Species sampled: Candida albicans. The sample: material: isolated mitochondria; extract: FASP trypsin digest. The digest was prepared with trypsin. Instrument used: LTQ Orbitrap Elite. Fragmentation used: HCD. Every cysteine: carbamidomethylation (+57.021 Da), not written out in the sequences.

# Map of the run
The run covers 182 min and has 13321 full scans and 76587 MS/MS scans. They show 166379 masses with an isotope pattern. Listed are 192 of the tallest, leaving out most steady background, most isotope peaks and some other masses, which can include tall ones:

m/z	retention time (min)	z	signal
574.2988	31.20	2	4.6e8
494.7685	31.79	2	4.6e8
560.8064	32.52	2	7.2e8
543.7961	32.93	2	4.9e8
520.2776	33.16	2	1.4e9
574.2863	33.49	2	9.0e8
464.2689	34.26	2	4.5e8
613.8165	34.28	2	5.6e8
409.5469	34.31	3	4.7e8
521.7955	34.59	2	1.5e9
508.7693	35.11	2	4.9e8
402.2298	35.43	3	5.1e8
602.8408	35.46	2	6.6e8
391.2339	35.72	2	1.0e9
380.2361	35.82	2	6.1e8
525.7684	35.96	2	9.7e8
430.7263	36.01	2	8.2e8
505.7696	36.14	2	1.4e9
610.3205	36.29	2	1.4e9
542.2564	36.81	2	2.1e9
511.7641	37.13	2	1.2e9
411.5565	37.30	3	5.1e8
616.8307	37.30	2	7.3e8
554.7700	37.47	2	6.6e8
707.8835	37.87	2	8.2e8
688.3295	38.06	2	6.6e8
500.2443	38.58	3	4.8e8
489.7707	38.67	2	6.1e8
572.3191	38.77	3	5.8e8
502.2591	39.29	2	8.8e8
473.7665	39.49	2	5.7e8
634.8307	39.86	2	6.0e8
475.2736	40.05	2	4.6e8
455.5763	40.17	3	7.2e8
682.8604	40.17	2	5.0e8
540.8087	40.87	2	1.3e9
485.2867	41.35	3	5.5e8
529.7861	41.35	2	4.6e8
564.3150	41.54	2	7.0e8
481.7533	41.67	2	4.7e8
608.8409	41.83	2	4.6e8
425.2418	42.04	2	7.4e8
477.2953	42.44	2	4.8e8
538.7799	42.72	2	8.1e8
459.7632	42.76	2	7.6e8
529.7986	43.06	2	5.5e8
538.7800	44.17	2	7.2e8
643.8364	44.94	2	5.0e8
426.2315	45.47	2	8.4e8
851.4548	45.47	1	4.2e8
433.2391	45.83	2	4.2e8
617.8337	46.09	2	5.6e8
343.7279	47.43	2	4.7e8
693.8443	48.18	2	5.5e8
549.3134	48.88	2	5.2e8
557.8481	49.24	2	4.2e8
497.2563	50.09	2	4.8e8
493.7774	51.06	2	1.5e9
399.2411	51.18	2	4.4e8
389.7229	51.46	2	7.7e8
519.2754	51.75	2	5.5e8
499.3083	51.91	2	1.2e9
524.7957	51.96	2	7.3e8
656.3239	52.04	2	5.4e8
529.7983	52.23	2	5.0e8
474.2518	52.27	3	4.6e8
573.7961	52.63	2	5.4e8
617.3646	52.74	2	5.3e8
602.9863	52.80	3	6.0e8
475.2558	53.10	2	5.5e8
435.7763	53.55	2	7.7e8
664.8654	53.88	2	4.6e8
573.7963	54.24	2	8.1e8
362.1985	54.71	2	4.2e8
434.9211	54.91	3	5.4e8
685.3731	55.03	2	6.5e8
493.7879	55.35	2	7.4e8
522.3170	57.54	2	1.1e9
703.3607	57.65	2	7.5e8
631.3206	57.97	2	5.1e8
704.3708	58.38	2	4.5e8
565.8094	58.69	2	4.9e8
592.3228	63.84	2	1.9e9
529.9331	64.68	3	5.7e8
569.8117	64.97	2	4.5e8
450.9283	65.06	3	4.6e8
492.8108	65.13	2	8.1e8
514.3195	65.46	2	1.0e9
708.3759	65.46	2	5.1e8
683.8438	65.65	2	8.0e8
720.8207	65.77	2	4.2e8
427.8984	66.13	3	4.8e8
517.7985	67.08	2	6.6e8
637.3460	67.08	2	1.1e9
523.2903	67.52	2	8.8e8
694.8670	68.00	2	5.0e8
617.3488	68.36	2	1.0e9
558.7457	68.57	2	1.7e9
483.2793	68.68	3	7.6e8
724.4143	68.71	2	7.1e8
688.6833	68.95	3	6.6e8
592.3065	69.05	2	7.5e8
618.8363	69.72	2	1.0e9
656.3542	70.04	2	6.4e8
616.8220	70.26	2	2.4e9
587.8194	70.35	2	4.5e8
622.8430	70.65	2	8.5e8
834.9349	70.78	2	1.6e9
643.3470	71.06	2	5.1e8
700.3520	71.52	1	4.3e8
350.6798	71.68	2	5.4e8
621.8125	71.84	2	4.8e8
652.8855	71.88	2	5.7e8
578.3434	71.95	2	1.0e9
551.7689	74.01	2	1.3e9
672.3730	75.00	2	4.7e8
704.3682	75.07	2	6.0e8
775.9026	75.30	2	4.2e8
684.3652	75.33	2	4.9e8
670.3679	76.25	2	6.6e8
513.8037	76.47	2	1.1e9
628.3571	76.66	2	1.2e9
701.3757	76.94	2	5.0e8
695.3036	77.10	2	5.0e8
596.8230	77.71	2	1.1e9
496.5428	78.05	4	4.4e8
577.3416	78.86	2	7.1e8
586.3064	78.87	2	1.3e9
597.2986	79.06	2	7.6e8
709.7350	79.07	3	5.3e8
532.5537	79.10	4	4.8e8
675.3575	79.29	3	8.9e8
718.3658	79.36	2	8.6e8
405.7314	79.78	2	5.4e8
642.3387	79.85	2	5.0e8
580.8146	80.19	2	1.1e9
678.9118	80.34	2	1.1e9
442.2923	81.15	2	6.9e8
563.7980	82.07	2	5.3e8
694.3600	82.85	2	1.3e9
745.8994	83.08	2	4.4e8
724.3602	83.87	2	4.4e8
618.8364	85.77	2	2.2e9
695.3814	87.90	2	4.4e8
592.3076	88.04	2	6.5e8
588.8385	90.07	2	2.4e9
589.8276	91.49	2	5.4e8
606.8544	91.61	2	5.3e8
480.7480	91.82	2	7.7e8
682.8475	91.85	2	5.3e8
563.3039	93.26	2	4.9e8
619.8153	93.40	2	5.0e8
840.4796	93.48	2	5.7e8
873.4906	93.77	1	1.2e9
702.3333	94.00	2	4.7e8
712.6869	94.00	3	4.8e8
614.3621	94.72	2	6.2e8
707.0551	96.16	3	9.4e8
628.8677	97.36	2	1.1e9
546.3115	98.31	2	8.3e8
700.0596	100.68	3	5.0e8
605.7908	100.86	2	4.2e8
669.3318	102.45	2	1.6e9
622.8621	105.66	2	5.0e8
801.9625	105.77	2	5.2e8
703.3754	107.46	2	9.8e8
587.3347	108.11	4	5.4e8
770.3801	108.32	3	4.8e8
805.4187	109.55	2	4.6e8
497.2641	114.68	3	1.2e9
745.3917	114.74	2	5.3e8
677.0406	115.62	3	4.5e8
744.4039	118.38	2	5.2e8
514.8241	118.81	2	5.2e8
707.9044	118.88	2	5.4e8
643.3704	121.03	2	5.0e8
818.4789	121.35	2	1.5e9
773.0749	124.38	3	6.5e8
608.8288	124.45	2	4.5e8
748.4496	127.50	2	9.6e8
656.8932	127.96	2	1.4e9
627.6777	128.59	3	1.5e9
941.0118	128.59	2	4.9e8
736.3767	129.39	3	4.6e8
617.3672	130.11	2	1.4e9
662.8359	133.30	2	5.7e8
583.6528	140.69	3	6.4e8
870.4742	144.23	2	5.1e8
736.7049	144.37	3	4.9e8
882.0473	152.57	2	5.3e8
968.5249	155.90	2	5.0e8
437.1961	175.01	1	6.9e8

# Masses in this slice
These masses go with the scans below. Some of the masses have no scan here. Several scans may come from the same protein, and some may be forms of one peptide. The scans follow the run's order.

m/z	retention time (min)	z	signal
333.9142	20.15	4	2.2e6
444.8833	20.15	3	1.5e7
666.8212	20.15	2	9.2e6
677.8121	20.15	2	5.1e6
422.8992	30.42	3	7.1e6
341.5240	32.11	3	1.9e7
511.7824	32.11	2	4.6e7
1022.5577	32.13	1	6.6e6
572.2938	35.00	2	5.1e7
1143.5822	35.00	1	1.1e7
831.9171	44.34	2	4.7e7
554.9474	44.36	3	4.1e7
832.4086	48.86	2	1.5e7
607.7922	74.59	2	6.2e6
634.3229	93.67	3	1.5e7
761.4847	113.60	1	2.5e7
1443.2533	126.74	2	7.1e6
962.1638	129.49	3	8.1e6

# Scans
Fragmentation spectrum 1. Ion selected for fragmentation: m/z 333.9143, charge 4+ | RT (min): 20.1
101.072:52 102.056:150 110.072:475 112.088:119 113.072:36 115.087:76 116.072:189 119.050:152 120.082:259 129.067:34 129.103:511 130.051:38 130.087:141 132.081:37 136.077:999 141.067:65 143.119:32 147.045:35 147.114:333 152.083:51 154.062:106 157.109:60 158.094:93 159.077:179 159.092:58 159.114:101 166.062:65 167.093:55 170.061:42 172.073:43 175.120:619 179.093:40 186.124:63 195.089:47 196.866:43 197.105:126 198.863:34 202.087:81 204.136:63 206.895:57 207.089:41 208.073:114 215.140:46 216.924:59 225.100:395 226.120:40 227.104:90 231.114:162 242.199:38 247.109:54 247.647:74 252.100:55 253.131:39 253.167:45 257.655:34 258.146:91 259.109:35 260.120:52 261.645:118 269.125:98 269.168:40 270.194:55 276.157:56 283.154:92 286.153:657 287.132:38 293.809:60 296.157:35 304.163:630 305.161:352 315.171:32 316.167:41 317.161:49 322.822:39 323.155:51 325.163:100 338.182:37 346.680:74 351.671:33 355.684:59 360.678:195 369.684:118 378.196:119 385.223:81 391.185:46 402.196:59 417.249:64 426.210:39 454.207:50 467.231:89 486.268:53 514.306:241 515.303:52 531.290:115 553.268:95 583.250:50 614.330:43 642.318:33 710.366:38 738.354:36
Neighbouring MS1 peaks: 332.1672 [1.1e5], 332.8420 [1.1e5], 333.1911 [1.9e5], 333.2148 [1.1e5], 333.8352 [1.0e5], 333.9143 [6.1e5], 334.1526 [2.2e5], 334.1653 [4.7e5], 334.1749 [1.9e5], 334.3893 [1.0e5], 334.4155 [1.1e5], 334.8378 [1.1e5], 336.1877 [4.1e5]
Annotated peaks: {"Imm-Q": 101.072, "Imm-E": 102.056, "Imm-H": 110.072, "Imm-R-NH3": 112.088, "Imm-Y": 136.077, "y1-H2O": 157.109, "y1-NH3": 158.094, "y1": 175.120, "a2": 197.105, "b2-H2O": 207.089, "b2": 225.100, "internal-LR-CO": 242.199, "b4²⁺": 247.647, "internal-LR": 270.194, "y2-H2O": 286.153, "y2-NH3": 287.132, "b5-H2O²⁺": 296.157, "y2": 304.163, "b5²⁺": 305.161, "b3": 338.182, "b6-H2O²⁺": 360.678, "b6²⁺": 369.684, "internal-LRD": 385.223, "y3": 467.231, "a6": 710.366, "b6": 738.354}
ID: SHLRDEQYER
Confidence in the match: secure, 99%
From: Uncharacterized protein (NUO4, Q5A785)

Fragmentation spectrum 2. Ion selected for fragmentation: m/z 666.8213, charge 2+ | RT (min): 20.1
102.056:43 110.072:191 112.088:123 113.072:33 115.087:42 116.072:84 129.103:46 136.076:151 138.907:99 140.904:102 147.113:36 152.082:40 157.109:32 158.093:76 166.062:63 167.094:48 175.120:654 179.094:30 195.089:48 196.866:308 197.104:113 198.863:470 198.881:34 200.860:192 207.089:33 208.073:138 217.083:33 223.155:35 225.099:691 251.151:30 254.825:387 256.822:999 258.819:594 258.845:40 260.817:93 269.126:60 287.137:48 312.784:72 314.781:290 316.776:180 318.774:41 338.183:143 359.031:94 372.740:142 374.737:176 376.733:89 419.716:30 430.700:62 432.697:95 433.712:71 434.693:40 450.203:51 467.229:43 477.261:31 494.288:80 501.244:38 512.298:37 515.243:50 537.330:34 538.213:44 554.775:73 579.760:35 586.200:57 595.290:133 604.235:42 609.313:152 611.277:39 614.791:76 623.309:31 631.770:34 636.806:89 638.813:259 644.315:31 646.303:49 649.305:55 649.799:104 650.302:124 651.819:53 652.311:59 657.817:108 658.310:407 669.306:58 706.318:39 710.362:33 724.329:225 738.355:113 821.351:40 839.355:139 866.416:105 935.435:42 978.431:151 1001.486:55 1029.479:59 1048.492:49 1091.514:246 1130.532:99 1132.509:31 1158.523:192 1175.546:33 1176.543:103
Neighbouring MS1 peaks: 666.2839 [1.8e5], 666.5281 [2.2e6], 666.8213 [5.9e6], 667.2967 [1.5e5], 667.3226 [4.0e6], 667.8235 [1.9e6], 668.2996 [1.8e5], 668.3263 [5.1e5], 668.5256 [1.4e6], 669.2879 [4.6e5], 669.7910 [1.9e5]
The same neutral mass as scan 1, at another charge and at about the same time. The peaks in common include that scan's b2, b3, b6, y1 and y3.
Annotated peaks: {"Imm-E": 102.056, "Imm-H": 110.072, "Imm-R-NH3": 112.088, "Imm-Y": 136.076, "y1-H2O": 157.109, "y1-NH3": 158.093, "y1": 175.120, "a2": 197.104, "b2-H2O": 207.089, "b2": 225.099, "y2-NH3": 287.137, "b3": 338.183, "b7²⁺": 433.712, "y3-NH3": 450.203, "y3": 467.229, "b4-NH3": 477.261, "b4": 494.288, "b8²⁺": 515.243, "y8²⁺": 554.775, "b9²⁺": 579.760, "y4": 595.290, "b5": 609.313, "y9-NH3²⁺": 614.791, "y9²⁺": 623.309, "p-H2O²⁺": 657.817, "p-NH3²⁺": 658.310, "y5-H2O": 706.318, "a6": 710.362, "y5": 724.329, "b6": 738.355, "y6-H2O": 821.351, "y6": 839.355, "b7": 866.416, "y7-NH3": 978.431, "a8": 1001.486, "b8": 1029.479, "y8-NH3": 1091.514, "a9": 1130.532, "b9": 1158.523}
ID: SHLRDEQYER
Confidence in the match: secure, 99%
From: Uncharacterized protein (NUO4, Q5A785)

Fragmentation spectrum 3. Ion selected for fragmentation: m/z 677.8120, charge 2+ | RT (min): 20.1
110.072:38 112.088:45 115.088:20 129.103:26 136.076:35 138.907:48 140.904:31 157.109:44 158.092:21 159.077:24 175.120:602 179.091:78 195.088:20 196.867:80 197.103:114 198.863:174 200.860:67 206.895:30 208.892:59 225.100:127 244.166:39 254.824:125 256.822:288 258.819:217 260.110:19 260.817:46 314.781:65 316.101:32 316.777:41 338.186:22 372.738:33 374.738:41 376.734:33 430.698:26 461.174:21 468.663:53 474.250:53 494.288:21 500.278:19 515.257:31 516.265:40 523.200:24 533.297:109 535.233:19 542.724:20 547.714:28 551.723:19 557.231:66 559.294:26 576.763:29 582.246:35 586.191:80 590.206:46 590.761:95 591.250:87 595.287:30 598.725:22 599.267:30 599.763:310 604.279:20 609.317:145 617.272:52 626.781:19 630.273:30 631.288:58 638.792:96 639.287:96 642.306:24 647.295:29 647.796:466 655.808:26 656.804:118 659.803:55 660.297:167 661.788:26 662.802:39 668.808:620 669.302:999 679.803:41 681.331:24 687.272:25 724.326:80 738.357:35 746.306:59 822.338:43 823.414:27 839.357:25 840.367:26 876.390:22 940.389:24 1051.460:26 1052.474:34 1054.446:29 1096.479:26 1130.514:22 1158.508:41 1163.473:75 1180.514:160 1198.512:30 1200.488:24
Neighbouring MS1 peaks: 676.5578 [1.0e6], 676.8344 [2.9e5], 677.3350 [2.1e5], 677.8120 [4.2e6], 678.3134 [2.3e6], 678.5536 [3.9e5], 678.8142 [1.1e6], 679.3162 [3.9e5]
Compared with scan 1, the neutral mass is about 21.98 Da heavier. Recurring here: that scan's b2, b3, b6 and y1.
Annotated peaks: {"Imm-H": 110.072, "Imm-R-NH3": 112.088, "Imm-Y": 136.076, "y1-H2O": 157.109, "y1-NH3": 158.092, "y1": 175.120, "a2": 197.103, "b2": 225.100, "b3": 338.186, "b4": 494.288, "b9-NH3²⁺": 582.246, "b9²⁺": 590.761, "y4-H2O": 599.267, "b5": 609.317, "y4": 617.272, "p-H2O²⁺": 668.808, "p-NH3²⁺": 669.302, "b6": 738.357, "y5": 746.306, "b9-NH3": 1163.473, "b9": 1180.514}
ID: SHLRDEQYER with a sodium ion in place of a proton (+21.982 Da); the site is not settled
Confidence in the match: probable, 90%
From: Uncharacterized protein (NUO4, Q5A785)

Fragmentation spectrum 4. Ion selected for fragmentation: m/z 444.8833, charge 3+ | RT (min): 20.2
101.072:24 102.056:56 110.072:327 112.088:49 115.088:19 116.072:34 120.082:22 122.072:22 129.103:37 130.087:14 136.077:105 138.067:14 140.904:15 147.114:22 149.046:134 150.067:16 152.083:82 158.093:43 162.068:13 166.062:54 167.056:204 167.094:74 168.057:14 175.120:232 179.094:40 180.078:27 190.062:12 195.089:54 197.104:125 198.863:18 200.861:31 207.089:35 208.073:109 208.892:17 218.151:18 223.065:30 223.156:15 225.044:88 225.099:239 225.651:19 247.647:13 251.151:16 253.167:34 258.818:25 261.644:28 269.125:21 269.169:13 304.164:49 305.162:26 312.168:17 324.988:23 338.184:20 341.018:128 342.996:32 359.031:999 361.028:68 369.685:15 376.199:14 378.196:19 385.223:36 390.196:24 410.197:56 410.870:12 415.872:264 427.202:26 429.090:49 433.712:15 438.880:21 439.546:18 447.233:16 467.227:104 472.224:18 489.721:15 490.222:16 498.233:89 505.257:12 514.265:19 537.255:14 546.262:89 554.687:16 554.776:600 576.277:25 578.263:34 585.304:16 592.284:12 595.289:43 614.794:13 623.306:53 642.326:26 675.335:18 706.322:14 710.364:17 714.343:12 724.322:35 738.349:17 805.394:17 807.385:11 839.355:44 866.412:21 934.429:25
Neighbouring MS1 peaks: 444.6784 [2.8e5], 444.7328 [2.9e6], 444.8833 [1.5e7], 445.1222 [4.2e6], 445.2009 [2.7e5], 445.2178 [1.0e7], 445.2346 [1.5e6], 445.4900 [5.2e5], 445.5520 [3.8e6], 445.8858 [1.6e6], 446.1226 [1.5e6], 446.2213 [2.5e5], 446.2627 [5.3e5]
Same neutral mass as scan 1, at another charge and at about the same time. Recurring here: that scan's b3, b4²⁺, b5²⁺, b6, b6²⁺, y1, y2 and y3.
Annotated peaks: {"Imm-Q": 101.072, "Imm-E": 102.056, "Imm-H": 110.072, "Imm-R-NH3": 112.088, "Imm-Y": 136.077, "y1-NH3": 158.093, "y1": 175.120, "a2": 197.104, "b2-H2O": 207.089, "internal-HL-CO": 223.156, "b2": 225.099, "b4²⁺": 247.647, "internal-HL": 251.151, "y2": 304.164, "b5²⁺": 305.162, "b3": 338.184, "b6²⁺": 369.685, "internal-LRD": 385.223, "y9³⁺": 415.872, "b7²⁺": 433.712, "p-H2O³⁺": 438.880, "y3": 467.227, "y7-NH3²⁺": 489.721, "y7-NH3²⁺ iso1": 490.222, "y7²⁺": 498.233, "internal-LRDE": 514.265, "y8-NH3²⁺": 546.262, "y8²⁺": 554.776, "y4-NH3": 578.263, "b5-NH3": 592.284, "y4": 595.289, "y9-NH3²⁺": 614.794, "y9²⁺": 623.306, "y5-H2O": 706.322, "a6": 710.364, "y5": 724.322, "b6": 738.349, "y6": 839.355, "b7": 866.412}
ID: SHLRDEQYER
Confidence in the match: secure, 99%
From: Uncharacterized protein (NUO4, Q5A785)

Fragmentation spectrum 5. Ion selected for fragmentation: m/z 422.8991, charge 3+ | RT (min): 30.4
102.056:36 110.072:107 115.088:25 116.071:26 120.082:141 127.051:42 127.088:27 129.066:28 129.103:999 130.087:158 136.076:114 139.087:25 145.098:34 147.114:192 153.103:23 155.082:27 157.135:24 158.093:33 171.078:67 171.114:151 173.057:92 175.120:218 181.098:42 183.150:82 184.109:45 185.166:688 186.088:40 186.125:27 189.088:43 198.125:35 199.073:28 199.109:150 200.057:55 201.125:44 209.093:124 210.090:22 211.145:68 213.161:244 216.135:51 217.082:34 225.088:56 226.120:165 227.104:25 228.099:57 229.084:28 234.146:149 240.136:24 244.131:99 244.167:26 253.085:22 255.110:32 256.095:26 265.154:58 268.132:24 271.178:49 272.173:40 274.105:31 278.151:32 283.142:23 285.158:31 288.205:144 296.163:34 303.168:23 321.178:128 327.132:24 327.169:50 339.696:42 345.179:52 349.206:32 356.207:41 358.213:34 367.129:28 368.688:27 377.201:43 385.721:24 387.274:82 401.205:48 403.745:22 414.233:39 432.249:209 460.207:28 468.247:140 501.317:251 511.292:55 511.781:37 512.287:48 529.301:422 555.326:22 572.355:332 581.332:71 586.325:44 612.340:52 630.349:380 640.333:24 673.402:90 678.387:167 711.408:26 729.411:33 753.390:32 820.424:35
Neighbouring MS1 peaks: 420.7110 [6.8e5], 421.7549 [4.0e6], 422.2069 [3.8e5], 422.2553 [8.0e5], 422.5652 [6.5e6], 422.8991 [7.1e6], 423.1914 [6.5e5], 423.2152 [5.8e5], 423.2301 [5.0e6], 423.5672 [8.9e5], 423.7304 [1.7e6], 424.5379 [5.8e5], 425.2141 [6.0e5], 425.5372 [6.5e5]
Annotated peaks: {"Imm-F": 120.082, "y1-H2O": 129.103, "y1-NH3": 130.087, "y1": 147.114, "a2": 216.135, "b2-H2O": 226.120, "b2-NH3": 227.104, "y2": 234.146, "b2": 244.131, "y3-H2O": 303.168, "y3": 321.178, "b3-H2O": 327.169, "y6²⁺": 339.696, "b3": 345.179, "y7²⁺": 403.745, "b4": 460.207, "y4": 468.247, "y9²⁺": 511.781, "y9²⁺ iso1": 512.287, "y5": 581.332, "y6": 678.387}
ID: DKTDKPLFSSK with an M+1 precursor
Confidence in the match: secure, 99%
From: Uncharacterized protein (NUO4, Q5A785)

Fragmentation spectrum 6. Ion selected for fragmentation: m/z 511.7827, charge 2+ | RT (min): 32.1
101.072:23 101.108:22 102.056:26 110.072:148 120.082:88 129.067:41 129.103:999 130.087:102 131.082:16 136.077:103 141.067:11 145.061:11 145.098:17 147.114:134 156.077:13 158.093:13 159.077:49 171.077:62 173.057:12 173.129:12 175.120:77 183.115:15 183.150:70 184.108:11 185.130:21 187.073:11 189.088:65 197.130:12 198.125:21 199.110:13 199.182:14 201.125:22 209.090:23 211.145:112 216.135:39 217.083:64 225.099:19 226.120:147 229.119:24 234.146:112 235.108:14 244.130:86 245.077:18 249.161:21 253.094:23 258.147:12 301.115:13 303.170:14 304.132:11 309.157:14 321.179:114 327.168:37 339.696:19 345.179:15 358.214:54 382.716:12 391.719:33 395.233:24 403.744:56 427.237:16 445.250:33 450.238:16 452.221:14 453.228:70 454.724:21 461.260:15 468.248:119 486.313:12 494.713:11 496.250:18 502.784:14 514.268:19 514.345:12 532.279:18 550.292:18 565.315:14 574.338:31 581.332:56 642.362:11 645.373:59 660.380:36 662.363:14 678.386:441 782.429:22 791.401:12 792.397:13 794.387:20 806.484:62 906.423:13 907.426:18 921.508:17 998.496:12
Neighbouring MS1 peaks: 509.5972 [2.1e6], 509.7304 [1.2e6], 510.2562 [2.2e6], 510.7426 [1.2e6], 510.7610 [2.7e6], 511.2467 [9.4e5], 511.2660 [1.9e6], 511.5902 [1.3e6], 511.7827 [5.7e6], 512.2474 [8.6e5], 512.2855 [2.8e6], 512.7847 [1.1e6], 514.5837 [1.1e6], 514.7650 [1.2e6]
Annotated peaks: {"Imm-K": 101.108, "Imm-F": 120.082, "y1-H2O": 129.103, "y1-NH3": 130.087, "y1": 147.114, "a2": 189.088, "y2-H2O": 216.135, "b2": 217.083, "y2": 234.146, "y3-H2O": 303.170, "y3": 321.179, "b3-H2O": 327.168, "y6²⁺": 339.696, "b3": 345.179, "internal-PLF": 358.214, "y7-NH3²⁺": 395.233, "y7²⁺": 403.744, "internal-PLFS": 445.250, "y4-H2O": 450.238, "y8²⁺": 461.260, "y4": 468.248, "internal-KPLF": 486.313, "internal-PLFSS": 532.279, "y5": 581.332, "y6-H2O": 660.380, "y6": 678.386, "y7": 806.484, "y8": 921.508}
ID: TDKPLFSSK
Confidence in the match: secure, 99%
From: Uncharacterized protein (NUO4, Q5A785)

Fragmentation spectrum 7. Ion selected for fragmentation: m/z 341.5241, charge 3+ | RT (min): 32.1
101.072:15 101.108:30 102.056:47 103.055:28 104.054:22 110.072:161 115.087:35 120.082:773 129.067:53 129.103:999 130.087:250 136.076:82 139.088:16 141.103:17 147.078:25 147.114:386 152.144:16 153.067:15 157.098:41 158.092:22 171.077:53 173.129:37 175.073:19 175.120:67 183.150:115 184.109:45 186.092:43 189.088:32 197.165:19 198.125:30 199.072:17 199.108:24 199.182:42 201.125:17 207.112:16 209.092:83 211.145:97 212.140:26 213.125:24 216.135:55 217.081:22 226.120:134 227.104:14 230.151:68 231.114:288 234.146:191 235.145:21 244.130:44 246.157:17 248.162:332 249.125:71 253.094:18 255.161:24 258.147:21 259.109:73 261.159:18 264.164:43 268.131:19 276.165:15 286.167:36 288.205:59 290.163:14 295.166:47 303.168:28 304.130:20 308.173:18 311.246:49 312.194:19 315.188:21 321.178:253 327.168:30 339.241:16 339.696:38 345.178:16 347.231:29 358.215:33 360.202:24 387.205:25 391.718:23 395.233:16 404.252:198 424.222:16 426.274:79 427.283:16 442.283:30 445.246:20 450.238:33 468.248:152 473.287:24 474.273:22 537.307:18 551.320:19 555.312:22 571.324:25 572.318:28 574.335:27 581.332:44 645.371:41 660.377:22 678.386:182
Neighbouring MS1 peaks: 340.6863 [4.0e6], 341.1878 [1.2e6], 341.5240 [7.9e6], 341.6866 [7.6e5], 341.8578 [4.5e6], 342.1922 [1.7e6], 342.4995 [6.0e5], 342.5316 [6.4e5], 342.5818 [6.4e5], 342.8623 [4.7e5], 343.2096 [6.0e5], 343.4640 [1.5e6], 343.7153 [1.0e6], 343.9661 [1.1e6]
The same neutral mass as scan 6, at another charge and at about the same time. Recurring here: scan 6's b3, y1, y2, y3, y4, y5, y6 and y6²⁺.
Annotated peaks: {"Imm-K": 101.108, "Imm-F": 120.082, "y1-H2O": 129.103, "y1-NH3": 130.087, "y1": 147.114, "a2": 189.088, "b2-H2O": 199.072, "y2-H2O": 216.135, "b2": 217.081, "y2": 234.146, "y3-H2O": 303.168, "y3": 321.178, "b3-H2O": 327.168, "internal-KPL": 339.241, "y6²⁺": 339.696, "b3": 345.178, "internal-PLF": 358.215, "y7-NH3²⁺": 395.233, "b4-H2O": 424.222, "internal-PLFS": 445.246, "y4-H2O": 450.238, "y4": 468.248, "b5-H2O": 537.307, "b5": 555.312, "y5": 581.332, "y6-H2O": 660.377, "y6": 678.386}
ID: TDKPLFSSK
Confidence in the match: secure, 99%
From: Uncharacterized protein (NUO4, Q5A785)

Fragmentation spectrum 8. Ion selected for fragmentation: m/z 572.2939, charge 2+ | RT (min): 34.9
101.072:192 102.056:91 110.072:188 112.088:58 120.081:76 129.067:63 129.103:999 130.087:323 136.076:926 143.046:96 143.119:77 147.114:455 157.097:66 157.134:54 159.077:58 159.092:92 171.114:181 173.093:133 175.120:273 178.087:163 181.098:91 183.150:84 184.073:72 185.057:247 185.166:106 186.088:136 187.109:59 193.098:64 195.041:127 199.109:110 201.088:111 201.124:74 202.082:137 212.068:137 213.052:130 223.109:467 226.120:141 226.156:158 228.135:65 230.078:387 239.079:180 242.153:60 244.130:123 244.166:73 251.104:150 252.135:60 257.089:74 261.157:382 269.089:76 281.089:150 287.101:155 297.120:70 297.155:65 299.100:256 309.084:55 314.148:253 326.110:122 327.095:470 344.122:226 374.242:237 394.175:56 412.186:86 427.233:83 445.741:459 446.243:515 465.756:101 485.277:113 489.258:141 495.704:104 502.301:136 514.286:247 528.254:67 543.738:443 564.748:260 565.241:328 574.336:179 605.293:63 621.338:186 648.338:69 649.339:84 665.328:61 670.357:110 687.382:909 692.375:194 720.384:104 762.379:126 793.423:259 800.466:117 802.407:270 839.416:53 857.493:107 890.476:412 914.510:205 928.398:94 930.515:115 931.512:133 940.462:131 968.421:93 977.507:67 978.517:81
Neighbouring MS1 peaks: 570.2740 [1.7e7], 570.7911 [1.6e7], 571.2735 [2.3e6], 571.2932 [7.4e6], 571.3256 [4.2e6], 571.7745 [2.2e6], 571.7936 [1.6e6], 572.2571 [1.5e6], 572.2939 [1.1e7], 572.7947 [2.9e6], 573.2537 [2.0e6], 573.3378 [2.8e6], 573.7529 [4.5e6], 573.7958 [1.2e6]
Annotated peaks: {"Imm-Q": 101.072, "y1-H2O": 129.103, "y1-NH3": 130.087, "y1": 147.114, "a2": 202.082, "b2-H2O": 212.068, "b2-NH3": 213.052, "internal-GGI": 228.135, "b2": 230.078, "y2-NH3": 244.130, "y2": 261.157, "b3-H2O": 269.089, "b3": 287.101, "internal-GQQ": 314.148, "b4-H2O": 326.110, "b4-NH3": 327.095, "b4": 344.122, "y3": 374.242, "internal-IGQQ": 427.233, "y4-NH3": 485.277, "y4": 502.301, "y6-NH3": 670.357, "y6": 687.382, "y7": 800.466, "y8": 857.493, "y9": 914.510}
ID: DNGGIGQQLNK
Confidence in the match: secure, 99%
From: Uncharacterized protein (NUO4, Q5A785)

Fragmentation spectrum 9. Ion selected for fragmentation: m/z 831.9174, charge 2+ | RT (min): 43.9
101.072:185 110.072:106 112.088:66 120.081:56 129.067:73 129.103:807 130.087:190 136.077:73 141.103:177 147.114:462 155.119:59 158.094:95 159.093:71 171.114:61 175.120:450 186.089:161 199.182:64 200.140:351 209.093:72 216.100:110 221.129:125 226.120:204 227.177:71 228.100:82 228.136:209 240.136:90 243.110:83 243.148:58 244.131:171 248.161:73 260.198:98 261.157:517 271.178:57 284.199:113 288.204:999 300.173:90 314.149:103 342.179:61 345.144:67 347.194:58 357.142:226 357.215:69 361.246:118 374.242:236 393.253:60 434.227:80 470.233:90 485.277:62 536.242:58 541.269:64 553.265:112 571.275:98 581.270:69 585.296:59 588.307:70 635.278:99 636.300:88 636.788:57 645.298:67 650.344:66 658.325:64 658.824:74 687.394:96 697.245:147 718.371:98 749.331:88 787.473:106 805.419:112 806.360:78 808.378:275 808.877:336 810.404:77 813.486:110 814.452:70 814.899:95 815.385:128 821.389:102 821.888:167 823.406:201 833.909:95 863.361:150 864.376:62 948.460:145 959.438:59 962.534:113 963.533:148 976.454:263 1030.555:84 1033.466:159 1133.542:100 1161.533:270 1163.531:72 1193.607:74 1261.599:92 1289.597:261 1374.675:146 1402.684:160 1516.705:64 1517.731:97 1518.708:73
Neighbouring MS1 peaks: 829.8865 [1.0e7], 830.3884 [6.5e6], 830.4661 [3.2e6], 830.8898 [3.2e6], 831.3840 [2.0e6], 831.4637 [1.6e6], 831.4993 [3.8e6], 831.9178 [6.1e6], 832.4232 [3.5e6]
Against scan 8, the neutral mass is about 519.25 Da heavier. The peaks in common include that scan's y1, y2 and y3. Moved by the same mass: that scan's b2 to 749.331 (b6 here), b4 to 863.361 (b8 here).
Annotated peaks: {"Imm-Q": 101.072, "Imm-R-NH3": 112.088, "Imm-F": 120.081, "y1-H2O": 129.103, "y1-NH3": 130.087, "y1": 147.114, "a2": 221.129, "internal-GGI": 228.136, "y2-H2O": 243.148, "y2-NH3": 244.131, "y2": 261.157, "internal-GQQ": 314.149, "internal-NGGI": 342.179, "y3-NH3": 357.215, "y3": 374.242, "y4-NH3": 485.277, "b11²⁺": 581.270, "b5": 635.278, "b12-H2O²⁺": 636.300, "b12-NH3²⁺": 636.788, "b12²⁺": 645.298, "y12²⁺": 650.344, "b6": 749.331, "p-NH3²⁺": 823.406, "b8": 863.361, "a9": 948.460, "b9-NH3": 959.438, "b9": 976.454, "b10": 1033.466, "a11": 1133.542, "b11": 1161.533, "a12": 1261.599, "b12": 1289.597, "a13": 1374.675, "b13": 1402.684, "b14": 1516.705}
ID: TFDRDNGGIGQQLNK
Confidence in the match: secure, 99%
From: Uncharacterized protein (NUO4, Q5A785)

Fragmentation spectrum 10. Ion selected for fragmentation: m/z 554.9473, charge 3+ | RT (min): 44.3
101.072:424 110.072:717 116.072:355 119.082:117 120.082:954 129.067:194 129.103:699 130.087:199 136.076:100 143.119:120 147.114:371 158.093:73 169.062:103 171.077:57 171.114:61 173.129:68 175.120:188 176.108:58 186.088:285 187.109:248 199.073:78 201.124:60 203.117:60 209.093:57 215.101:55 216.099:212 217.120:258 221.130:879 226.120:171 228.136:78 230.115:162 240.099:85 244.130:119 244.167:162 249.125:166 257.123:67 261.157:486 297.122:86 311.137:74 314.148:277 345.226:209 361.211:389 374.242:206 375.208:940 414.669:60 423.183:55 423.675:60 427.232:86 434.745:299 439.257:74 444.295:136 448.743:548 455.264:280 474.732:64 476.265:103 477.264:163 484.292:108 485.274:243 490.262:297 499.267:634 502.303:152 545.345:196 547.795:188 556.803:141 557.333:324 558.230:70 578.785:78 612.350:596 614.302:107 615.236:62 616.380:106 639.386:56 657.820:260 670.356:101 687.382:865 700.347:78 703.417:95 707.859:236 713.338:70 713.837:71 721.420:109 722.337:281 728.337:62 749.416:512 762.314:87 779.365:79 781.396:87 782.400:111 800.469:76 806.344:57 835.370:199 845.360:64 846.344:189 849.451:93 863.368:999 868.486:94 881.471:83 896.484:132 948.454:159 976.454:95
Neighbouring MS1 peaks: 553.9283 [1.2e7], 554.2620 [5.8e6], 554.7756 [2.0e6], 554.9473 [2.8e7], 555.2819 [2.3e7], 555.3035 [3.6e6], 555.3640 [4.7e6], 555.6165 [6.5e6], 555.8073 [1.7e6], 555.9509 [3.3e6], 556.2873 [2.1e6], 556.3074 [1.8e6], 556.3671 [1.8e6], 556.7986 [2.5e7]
Same neutral mass as scan 9, at another charge and at about the same time. Recurring here: that scan's b8, b9, y1, y2 and y3.
Annotated peaks: {"Imm-Q": 101.072, "Imm-F": 120.082, "y1-H2O": 129.103, "y1-NH3": 130.087, "y1": 147.114, "a2": 221.130, "internal-GGI": 228.136, "y2-NH3": 244.130, "b2": 249.125, "y2": 261.157, "internal-GQQ": 314.148, "y3": 374.242, "b8-H2O²⁺": 423.183, "b8-NH3²⁺": 423.675, "internal-IGQQ": 427.232, "y4-H2O": 484.292, "y4-NH3": 485.274, "y4": 502.303, "y6-NH3": 670.356, "y6": 687.382, "y13²⁺": 707.859, "y14²⁺": 781.396, "y7": 800.469, "b7": 806.344, "a8": 835.370, "b8-H2O": 845.360, "b8-NH3": 846.344, "b8": 863.368, "a9": 948.454, "b9": 976.454}
ID: TFDRDNGGIGQQLNK
Confidence in the match: secure, 99%
From: Uncharacterized protein (NUO4, Q5A785)

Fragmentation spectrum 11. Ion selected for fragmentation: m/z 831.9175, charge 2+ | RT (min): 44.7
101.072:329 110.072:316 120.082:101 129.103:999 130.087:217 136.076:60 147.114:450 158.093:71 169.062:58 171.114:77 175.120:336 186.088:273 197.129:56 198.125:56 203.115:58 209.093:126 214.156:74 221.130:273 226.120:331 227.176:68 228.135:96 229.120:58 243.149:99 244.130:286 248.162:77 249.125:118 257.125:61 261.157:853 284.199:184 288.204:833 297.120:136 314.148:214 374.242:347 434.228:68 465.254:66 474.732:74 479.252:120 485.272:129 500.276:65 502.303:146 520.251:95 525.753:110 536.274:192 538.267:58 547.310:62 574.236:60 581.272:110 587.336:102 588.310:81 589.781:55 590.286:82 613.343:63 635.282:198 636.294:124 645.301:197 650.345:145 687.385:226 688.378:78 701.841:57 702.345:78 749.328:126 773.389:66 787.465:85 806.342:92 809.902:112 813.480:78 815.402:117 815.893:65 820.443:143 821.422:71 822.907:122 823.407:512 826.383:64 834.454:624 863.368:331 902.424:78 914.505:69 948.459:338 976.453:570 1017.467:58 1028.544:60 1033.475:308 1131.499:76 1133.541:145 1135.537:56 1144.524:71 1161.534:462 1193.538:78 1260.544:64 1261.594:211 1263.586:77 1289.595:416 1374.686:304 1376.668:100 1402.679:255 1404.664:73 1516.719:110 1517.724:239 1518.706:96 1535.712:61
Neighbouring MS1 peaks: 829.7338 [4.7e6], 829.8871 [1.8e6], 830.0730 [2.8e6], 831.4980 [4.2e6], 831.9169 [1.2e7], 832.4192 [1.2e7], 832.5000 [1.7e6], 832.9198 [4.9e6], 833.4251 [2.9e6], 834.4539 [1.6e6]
The same precursor as scan 9. Recurring here: that scan's b12, b12²⁺, b13, b14, y1, y2, y3 and y12²⁺.
Annotated peaks: {"Imm-Q": 101.072, "Imm-F": 120.082, "y1-H2O": 129.103, "y1-NH3": 130.087, "y1": 147.114, "internal-GQ-CO": 158.093, "internal-GI": 171.114, "internal-GQ": 186.088, "a2": 221.130, "internal-LN": 228.135, "y2-NH3": 244.130, "b2": 249.125, "internal-QQ": 257.125, "y2": 261.157, "internal-GQQ": 314.148, "y3": 374.242, "y4-NH3": 485.272, "y4": 502.303, "b4": 520.251, "b11²⁺": 581.272, "b5": 635.282, "b12-H2O²⁺": 636.294, "b12²⁺": 645.301, "y12²⁺": 650.345, "y6": 687.385, "b13²⁺": 701.841, "b13²⁺ iso1": 702.345, "b6": 749.328, "b7": 806.342, "p-H2O²⁺": 822.907, "p-NH3²⁺": 823.407, "b8": 863.368, "y9": 914.505, "a9": 948.459, "b9": 976.453, "b10": 1033.475, "a11": 1133.541, "b11": 1161.534, "a12": 1261.594, "b12": 1289.595, "a13": 1374.686, "b13": 1402.679, "b14": 1516.719}
ID: TFDRDNGGIGQQLNK
Confidence in the match: secure, 99%
From: Uncharacterized protein (NUO4, Q5A785)

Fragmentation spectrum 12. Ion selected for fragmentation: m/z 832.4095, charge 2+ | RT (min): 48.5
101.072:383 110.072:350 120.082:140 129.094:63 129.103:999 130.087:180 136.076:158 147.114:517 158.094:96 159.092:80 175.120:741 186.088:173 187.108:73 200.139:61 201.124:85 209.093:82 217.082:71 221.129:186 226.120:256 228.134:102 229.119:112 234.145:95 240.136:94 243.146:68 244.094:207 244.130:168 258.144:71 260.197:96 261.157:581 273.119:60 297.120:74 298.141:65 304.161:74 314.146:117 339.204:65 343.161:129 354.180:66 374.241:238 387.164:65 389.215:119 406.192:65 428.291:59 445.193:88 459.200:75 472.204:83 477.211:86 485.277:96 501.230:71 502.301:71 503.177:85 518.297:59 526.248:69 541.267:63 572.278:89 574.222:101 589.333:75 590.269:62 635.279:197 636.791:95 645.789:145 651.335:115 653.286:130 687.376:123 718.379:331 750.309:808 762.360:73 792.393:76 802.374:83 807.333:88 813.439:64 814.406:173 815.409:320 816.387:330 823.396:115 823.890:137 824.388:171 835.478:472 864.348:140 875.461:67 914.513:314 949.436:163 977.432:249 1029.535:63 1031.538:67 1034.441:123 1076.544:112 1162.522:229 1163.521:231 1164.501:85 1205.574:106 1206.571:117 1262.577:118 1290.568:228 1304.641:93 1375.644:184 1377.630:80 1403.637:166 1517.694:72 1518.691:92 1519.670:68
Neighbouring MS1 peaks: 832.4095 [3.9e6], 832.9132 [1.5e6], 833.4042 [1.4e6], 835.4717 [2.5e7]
Against scan 11, the neutral mass is about 0.98 Da heavier. Shared peaks include scan 11's b5, y1, y2, y3, y4, y6 and y9. Shifted by that mass: scan 11's b6 to 750.309, b7 to 807.333, b8 to 864.348, b9 to 977.432, b10 to 1034.441.
Annotated peaks: {"Imm-Q": 101.072, "Imm-F": 120.082, "y1-H2O": 129.103, "y1-NH3": 130.087, "y1": 147.114, "a2": 221.129, "internal-GGI": 228.134, "y2-H2O": 243.146, "y2-NH3": 244.130, "y2": 261.157, "internal-GQQ": 314.146, "internal-N[Deamidated]GGI": 343.161, "y3": 374.241, "internal-DRD": 387.164, "y4-NH3": 485.277, "y4": 502.301, "b5": 635.279, "b12-H2O²⁺": 636.791, "b12²⁺": 645.789, "y6": 687.376, "b6": 750.309, "b7": 807.333, "p-H2O²⁺": 823.396, "p-NH3²⁺": 823.890, "p-NH3²⁺ iso1": 824.388, "b8": 864.348, "y9": 914.513, "a9": 949.436, "b9": 977.432, "y10": 1029.535, "b10": 1034.441, "b11": 1162.522, "b11 iso1": 1163.521, "a12": 1262.577, "b12": 1290.568, "b13": 1403.637, "b14": 1517.694, "b14 iso1": 1518.691}
ID: TFDRDN[Deamidated]GGIGQQLNK
Confidence in the match: secure, 99%
From: Uncharacterized protein (NUO4, Q5A785)

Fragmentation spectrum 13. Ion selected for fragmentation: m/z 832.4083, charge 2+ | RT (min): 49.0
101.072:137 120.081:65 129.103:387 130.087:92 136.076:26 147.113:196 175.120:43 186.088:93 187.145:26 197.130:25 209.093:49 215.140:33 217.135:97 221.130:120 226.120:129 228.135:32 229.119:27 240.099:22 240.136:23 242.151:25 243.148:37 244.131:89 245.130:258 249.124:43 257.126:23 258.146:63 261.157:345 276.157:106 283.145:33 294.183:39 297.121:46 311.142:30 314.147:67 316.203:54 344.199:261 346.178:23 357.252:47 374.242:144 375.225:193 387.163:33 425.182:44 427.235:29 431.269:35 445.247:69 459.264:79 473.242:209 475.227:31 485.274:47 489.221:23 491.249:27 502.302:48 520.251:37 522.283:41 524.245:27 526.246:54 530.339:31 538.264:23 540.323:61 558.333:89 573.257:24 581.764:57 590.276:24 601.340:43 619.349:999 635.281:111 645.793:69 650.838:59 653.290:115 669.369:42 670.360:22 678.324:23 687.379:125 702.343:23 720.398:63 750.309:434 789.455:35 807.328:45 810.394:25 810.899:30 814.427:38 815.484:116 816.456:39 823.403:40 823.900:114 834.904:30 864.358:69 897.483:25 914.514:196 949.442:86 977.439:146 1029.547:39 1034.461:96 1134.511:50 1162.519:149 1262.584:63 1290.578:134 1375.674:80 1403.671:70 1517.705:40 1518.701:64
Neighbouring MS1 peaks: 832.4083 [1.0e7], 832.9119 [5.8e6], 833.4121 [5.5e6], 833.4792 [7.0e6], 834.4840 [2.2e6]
The same precursor as scan 12. Recurring here: scan 12's b14, y1, y2, y3, y4, y6, y9 and y10.
Annotated peaks: {"Imm-Q": 101.072, "Imm-F": 120.081, "y1-H2O": 129.103, "y1-NH3": 130.087, "y1": 147.113, "a2": 221.130, "internal-GGI": 228.135, "y2-H2O": 243.148, "y2-NH3": 244.131, "b2": 249.124, "y2": 261.157, "internal-GQQ": 314.147, "y3": 374.242, "internal-DRD": 387.163, "internal-IGQQ": 427.235, "y4-NH3": 485.274, "b9²⁺": 489.221, "y4": 502.302, "b4": 520.251, "b11²⁺": 581.764, "b5": 635.281, "b12²⁺": 645.793, "y12²⁺": 650.838, "y6-NH3": 670.360, "y6": 687.379, "b6": 750.309, "b7": 807.328, "p-H2O²⁺": 823.403, "p-NH3²⁺": 823.900, "b8": 864.358, "y9-NH3": 897.483, "y9": 914.514, "a9": 949.442, "b9": 977.439, "y10": 1029.547, "b10": 1034.461, "b11": 1162.519, "a12": 1262.584, "b12": 1290.578, "a13": 1375.674, "b13": 1403.671, "b14": 1517.705, "b14 iso1": 1518.701}
ID: TFDRDN[Deamidated]GGIGQQLNK
Confidence in the match: secure, 99%
From: Uncharacterized protein (NUO4, Q5A785)

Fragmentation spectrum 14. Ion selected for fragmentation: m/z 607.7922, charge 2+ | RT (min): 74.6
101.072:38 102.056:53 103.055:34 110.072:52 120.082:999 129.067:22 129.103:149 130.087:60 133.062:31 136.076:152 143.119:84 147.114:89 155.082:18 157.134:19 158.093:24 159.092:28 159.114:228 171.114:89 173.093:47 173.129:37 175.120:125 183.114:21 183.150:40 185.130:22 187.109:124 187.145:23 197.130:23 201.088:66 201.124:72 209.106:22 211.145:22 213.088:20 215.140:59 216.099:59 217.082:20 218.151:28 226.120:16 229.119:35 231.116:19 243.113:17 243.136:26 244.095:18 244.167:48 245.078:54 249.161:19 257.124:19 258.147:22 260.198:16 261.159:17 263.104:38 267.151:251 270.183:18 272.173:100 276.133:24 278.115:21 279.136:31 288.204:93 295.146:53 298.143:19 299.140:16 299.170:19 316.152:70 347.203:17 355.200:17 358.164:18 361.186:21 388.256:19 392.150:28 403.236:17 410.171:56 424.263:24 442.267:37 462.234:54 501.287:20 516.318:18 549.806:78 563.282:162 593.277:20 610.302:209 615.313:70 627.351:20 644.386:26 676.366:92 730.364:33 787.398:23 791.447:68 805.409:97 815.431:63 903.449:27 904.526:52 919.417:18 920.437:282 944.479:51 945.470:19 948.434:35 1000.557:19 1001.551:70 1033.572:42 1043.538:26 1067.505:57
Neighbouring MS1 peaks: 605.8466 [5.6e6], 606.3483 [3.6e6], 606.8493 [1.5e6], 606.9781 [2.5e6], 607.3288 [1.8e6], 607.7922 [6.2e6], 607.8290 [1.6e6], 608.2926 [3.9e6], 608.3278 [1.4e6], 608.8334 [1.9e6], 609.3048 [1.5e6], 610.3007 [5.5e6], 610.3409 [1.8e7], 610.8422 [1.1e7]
Annotated peaks: {"Imm-E": 102.056, "Imm-F": 120.082, "y1-NH3": 158.093, "y1": 175.120, "a2": 267.151, "b2": 295.146, "internal-DEI": 358.164, "y3": 361.186, "internal-FDE": 392.150, "b3": 410.171, "y4": 462.234, "y5": 563.282, "y6": 676.366, "y7-H2O": 787.398, "y7": 805.409, "y8": 920.437, "y9": 1067.505}
ID: FFDEITTGER
Confidence in the match: secure, 99%
From: Uncharacterized protein (NUO4, Q5A785)
Probable second peptide in the scan: AVVESLPDDLR [z=2] - b2 171.114, b3 270.183, y2 288.204, y5 615.313, y7 815.431, y8 944.479, y9 1043.538

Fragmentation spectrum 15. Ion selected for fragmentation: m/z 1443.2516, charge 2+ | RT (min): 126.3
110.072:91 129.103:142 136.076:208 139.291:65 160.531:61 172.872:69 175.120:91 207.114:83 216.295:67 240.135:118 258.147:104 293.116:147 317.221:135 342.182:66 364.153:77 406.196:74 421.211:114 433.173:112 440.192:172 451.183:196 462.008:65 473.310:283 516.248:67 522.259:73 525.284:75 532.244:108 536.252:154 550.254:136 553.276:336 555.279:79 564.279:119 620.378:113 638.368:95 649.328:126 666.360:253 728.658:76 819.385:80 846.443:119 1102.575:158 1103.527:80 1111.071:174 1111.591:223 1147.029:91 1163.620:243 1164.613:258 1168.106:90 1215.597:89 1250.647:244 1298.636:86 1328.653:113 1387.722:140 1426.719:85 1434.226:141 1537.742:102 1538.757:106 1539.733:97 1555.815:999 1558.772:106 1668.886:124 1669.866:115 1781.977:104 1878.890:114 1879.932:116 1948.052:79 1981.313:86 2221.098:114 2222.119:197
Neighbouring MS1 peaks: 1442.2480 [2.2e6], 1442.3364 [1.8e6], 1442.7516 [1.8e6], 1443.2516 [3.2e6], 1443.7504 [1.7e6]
Annotated peaks: {"Imm-H": 110.072, "y1-H2O": 129.103, "Imm-Y": 136.076, "b3-H2O": 240.135, "b3": 258.147, "internal-YE": 293.116, "y3": 317.221, "internal-AYE": 364.153, "internal-YEL": 406.196, "b4": 421.211, "internal-PNNN": 440.192, "internal-SAYE": 451.183, "y5": 473.310, "a5": 522.259, "b5-H2O": 532.244, "b5": 550.254, "internal-PNNNL": 553.276, "y6": 620.378, "internal-PNNNLI": 666.360, "y21-NH3²⁺": 1102.575, "y21²⁺": 1111.071, "y11": 1163.620, "b11": 1215.597, "y12": 1250.647, "y13": 1387.722, "y15-NH3": 1538.757, "y15": 1555.815, "y16": 1668.886, "y17": 1781.977}
ID: VSAYELPNNNLIPAHSPFGNQFGVGIK with an M+2 precursor
Confidence in the match: probable, 85%
From: Uncharacterized protein (NUO4, Q5A785)

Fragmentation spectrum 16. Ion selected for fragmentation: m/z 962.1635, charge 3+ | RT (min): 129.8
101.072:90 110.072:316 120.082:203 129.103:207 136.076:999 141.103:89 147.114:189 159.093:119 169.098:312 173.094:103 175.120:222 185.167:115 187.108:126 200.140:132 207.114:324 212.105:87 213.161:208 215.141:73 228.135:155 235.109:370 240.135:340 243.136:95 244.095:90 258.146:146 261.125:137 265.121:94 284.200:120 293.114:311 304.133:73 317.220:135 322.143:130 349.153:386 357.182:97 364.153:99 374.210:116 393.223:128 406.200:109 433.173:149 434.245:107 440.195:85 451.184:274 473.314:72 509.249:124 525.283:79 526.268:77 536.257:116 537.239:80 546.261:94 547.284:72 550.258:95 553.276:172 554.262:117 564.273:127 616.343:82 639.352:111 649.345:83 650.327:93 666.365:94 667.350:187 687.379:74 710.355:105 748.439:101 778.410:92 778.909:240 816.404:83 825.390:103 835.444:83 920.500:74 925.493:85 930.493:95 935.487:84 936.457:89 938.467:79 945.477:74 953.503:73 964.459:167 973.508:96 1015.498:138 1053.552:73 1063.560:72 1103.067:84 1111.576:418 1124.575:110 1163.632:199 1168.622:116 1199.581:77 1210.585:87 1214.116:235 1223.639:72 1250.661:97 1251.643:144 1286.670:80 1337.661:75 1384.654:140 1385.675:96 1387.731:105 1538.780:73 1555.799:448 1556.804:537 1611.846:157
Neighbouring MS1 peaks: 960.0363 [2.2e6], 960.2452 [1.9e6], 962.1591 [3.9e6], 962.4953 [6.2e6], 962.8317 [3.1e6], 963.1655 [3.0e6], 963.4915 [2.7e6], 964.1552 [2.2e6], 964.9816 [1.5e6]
Annotated peaks: {"Imm-Q": 101.072, "Imm-H": 110.072, "Imm-F": 120.082, "y1-H2O": 129.103, "Imm-Y": 136.076, "y1": 147.114, "b2-H2O": 169.098, "b2": 187.108, "b3-H2O": 240.135, "b3": 258.146, "internal-SAY-H2O": 304.133, "y3": 317.220, "internal-SAY": 322.143, "internal-AYE": 364.153, "internal-YEL": 406.200, "internal-SAYE": 451.184, "y5": 473.314, "y10-NH3²⁺": 525.283, "b5": 550.258, "internal-PNN[Deamidated]NL": 554.262, "internal-PNN[Deamidated]NLI": 667.350, "y7": 748.439, "y15²⁺": 778.410, "y21-NH3²⁺": 1103.067, "y21²⁺": 1111.576, "y11": 1163.632, "b11-NH3": 1199.581, "y23-H2O²⁺": 1223.639, "y12": 1250.661, "y13": 1387.731, "y15-NH3": 1538.780, "y15": 1555.799, "y15 iso1": 1556.804}
ID: VSAYELPNN[Deamidated]NLIPAHSPFGNQFGVGIK
Confidence in the match: outside chance, 25%
Runners-up: VSAYELPN[Deamidated]NNLIPAHSPFGNQFGVGIK [outside chance, 20%]; VSAYELPNNN[Deamidated]LIPAHSPFGNQFGVGIK [outside chance, 20%]; VSAYELPNNNLIPAHSPFGN[Deamidated]QFGVGIK [outside chance, 15%]
These differ only in where the modification sits.
From: Uncharacterized protein (NUO4, Q5A785), if the peptide is right

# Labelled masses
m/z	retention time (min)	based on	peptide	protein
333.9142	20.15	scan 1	SHLRDEQYER	NUO4
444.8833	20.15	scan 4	SHLRDEQYER	NUO4
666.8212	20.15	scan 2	SHLRDEQYER	NUO4
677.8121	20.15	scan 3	SHLRDEQYER plus a sodium ion in place of a proton (+21.982 Da), site not determined	NUO4
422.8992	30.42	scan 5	DKTDKPLFSSK with an M+1 precursor	NUO4
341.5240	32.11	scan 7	TDKPLFSSK	NUO4
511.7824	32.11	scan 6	TDKPLFSSK	NUO4
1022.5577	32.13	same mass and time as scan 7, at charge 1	TDKPLFSSK	NUO4
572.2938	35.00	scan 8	DNGGIGQQLNK	NUO4
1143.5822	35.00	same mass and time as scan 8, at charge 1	DNGGIGQQLNK	NUO4
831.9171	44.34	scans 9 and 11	TFDRDNGGIGQQLNK	NUO4
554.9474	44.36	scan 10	TFDRDNGGIGQQLNK	NUO4
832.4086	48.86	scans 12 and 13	TFDRDN[Deamidated]GGIGQQLNK	NUO4
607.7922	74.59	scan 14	FFDEITTGER	NUO4
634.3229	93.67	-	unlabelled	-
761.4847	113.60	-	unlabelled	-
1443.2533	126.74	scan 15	VSAYELPNNNLIPAHSPFGNQFGVGIK with an M+2 precursor	NUO4
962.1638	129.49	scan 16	VSAYELPNN[Deamidated]NLIPAHSPFGNQFGVGIK (only a guess)	NUO4, if the peptide is right

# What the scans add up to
- Scans 1, 2, 3, 4, 5, 6, 7, 8, 9, 10, 11, 12, 13, 14 and 15: 7 peptides of Uncharacterized protein (NUO4, Q5A785). These scans cover residues 63-93 and 102-143 of its 166 residues. Scan 16 may belong here too.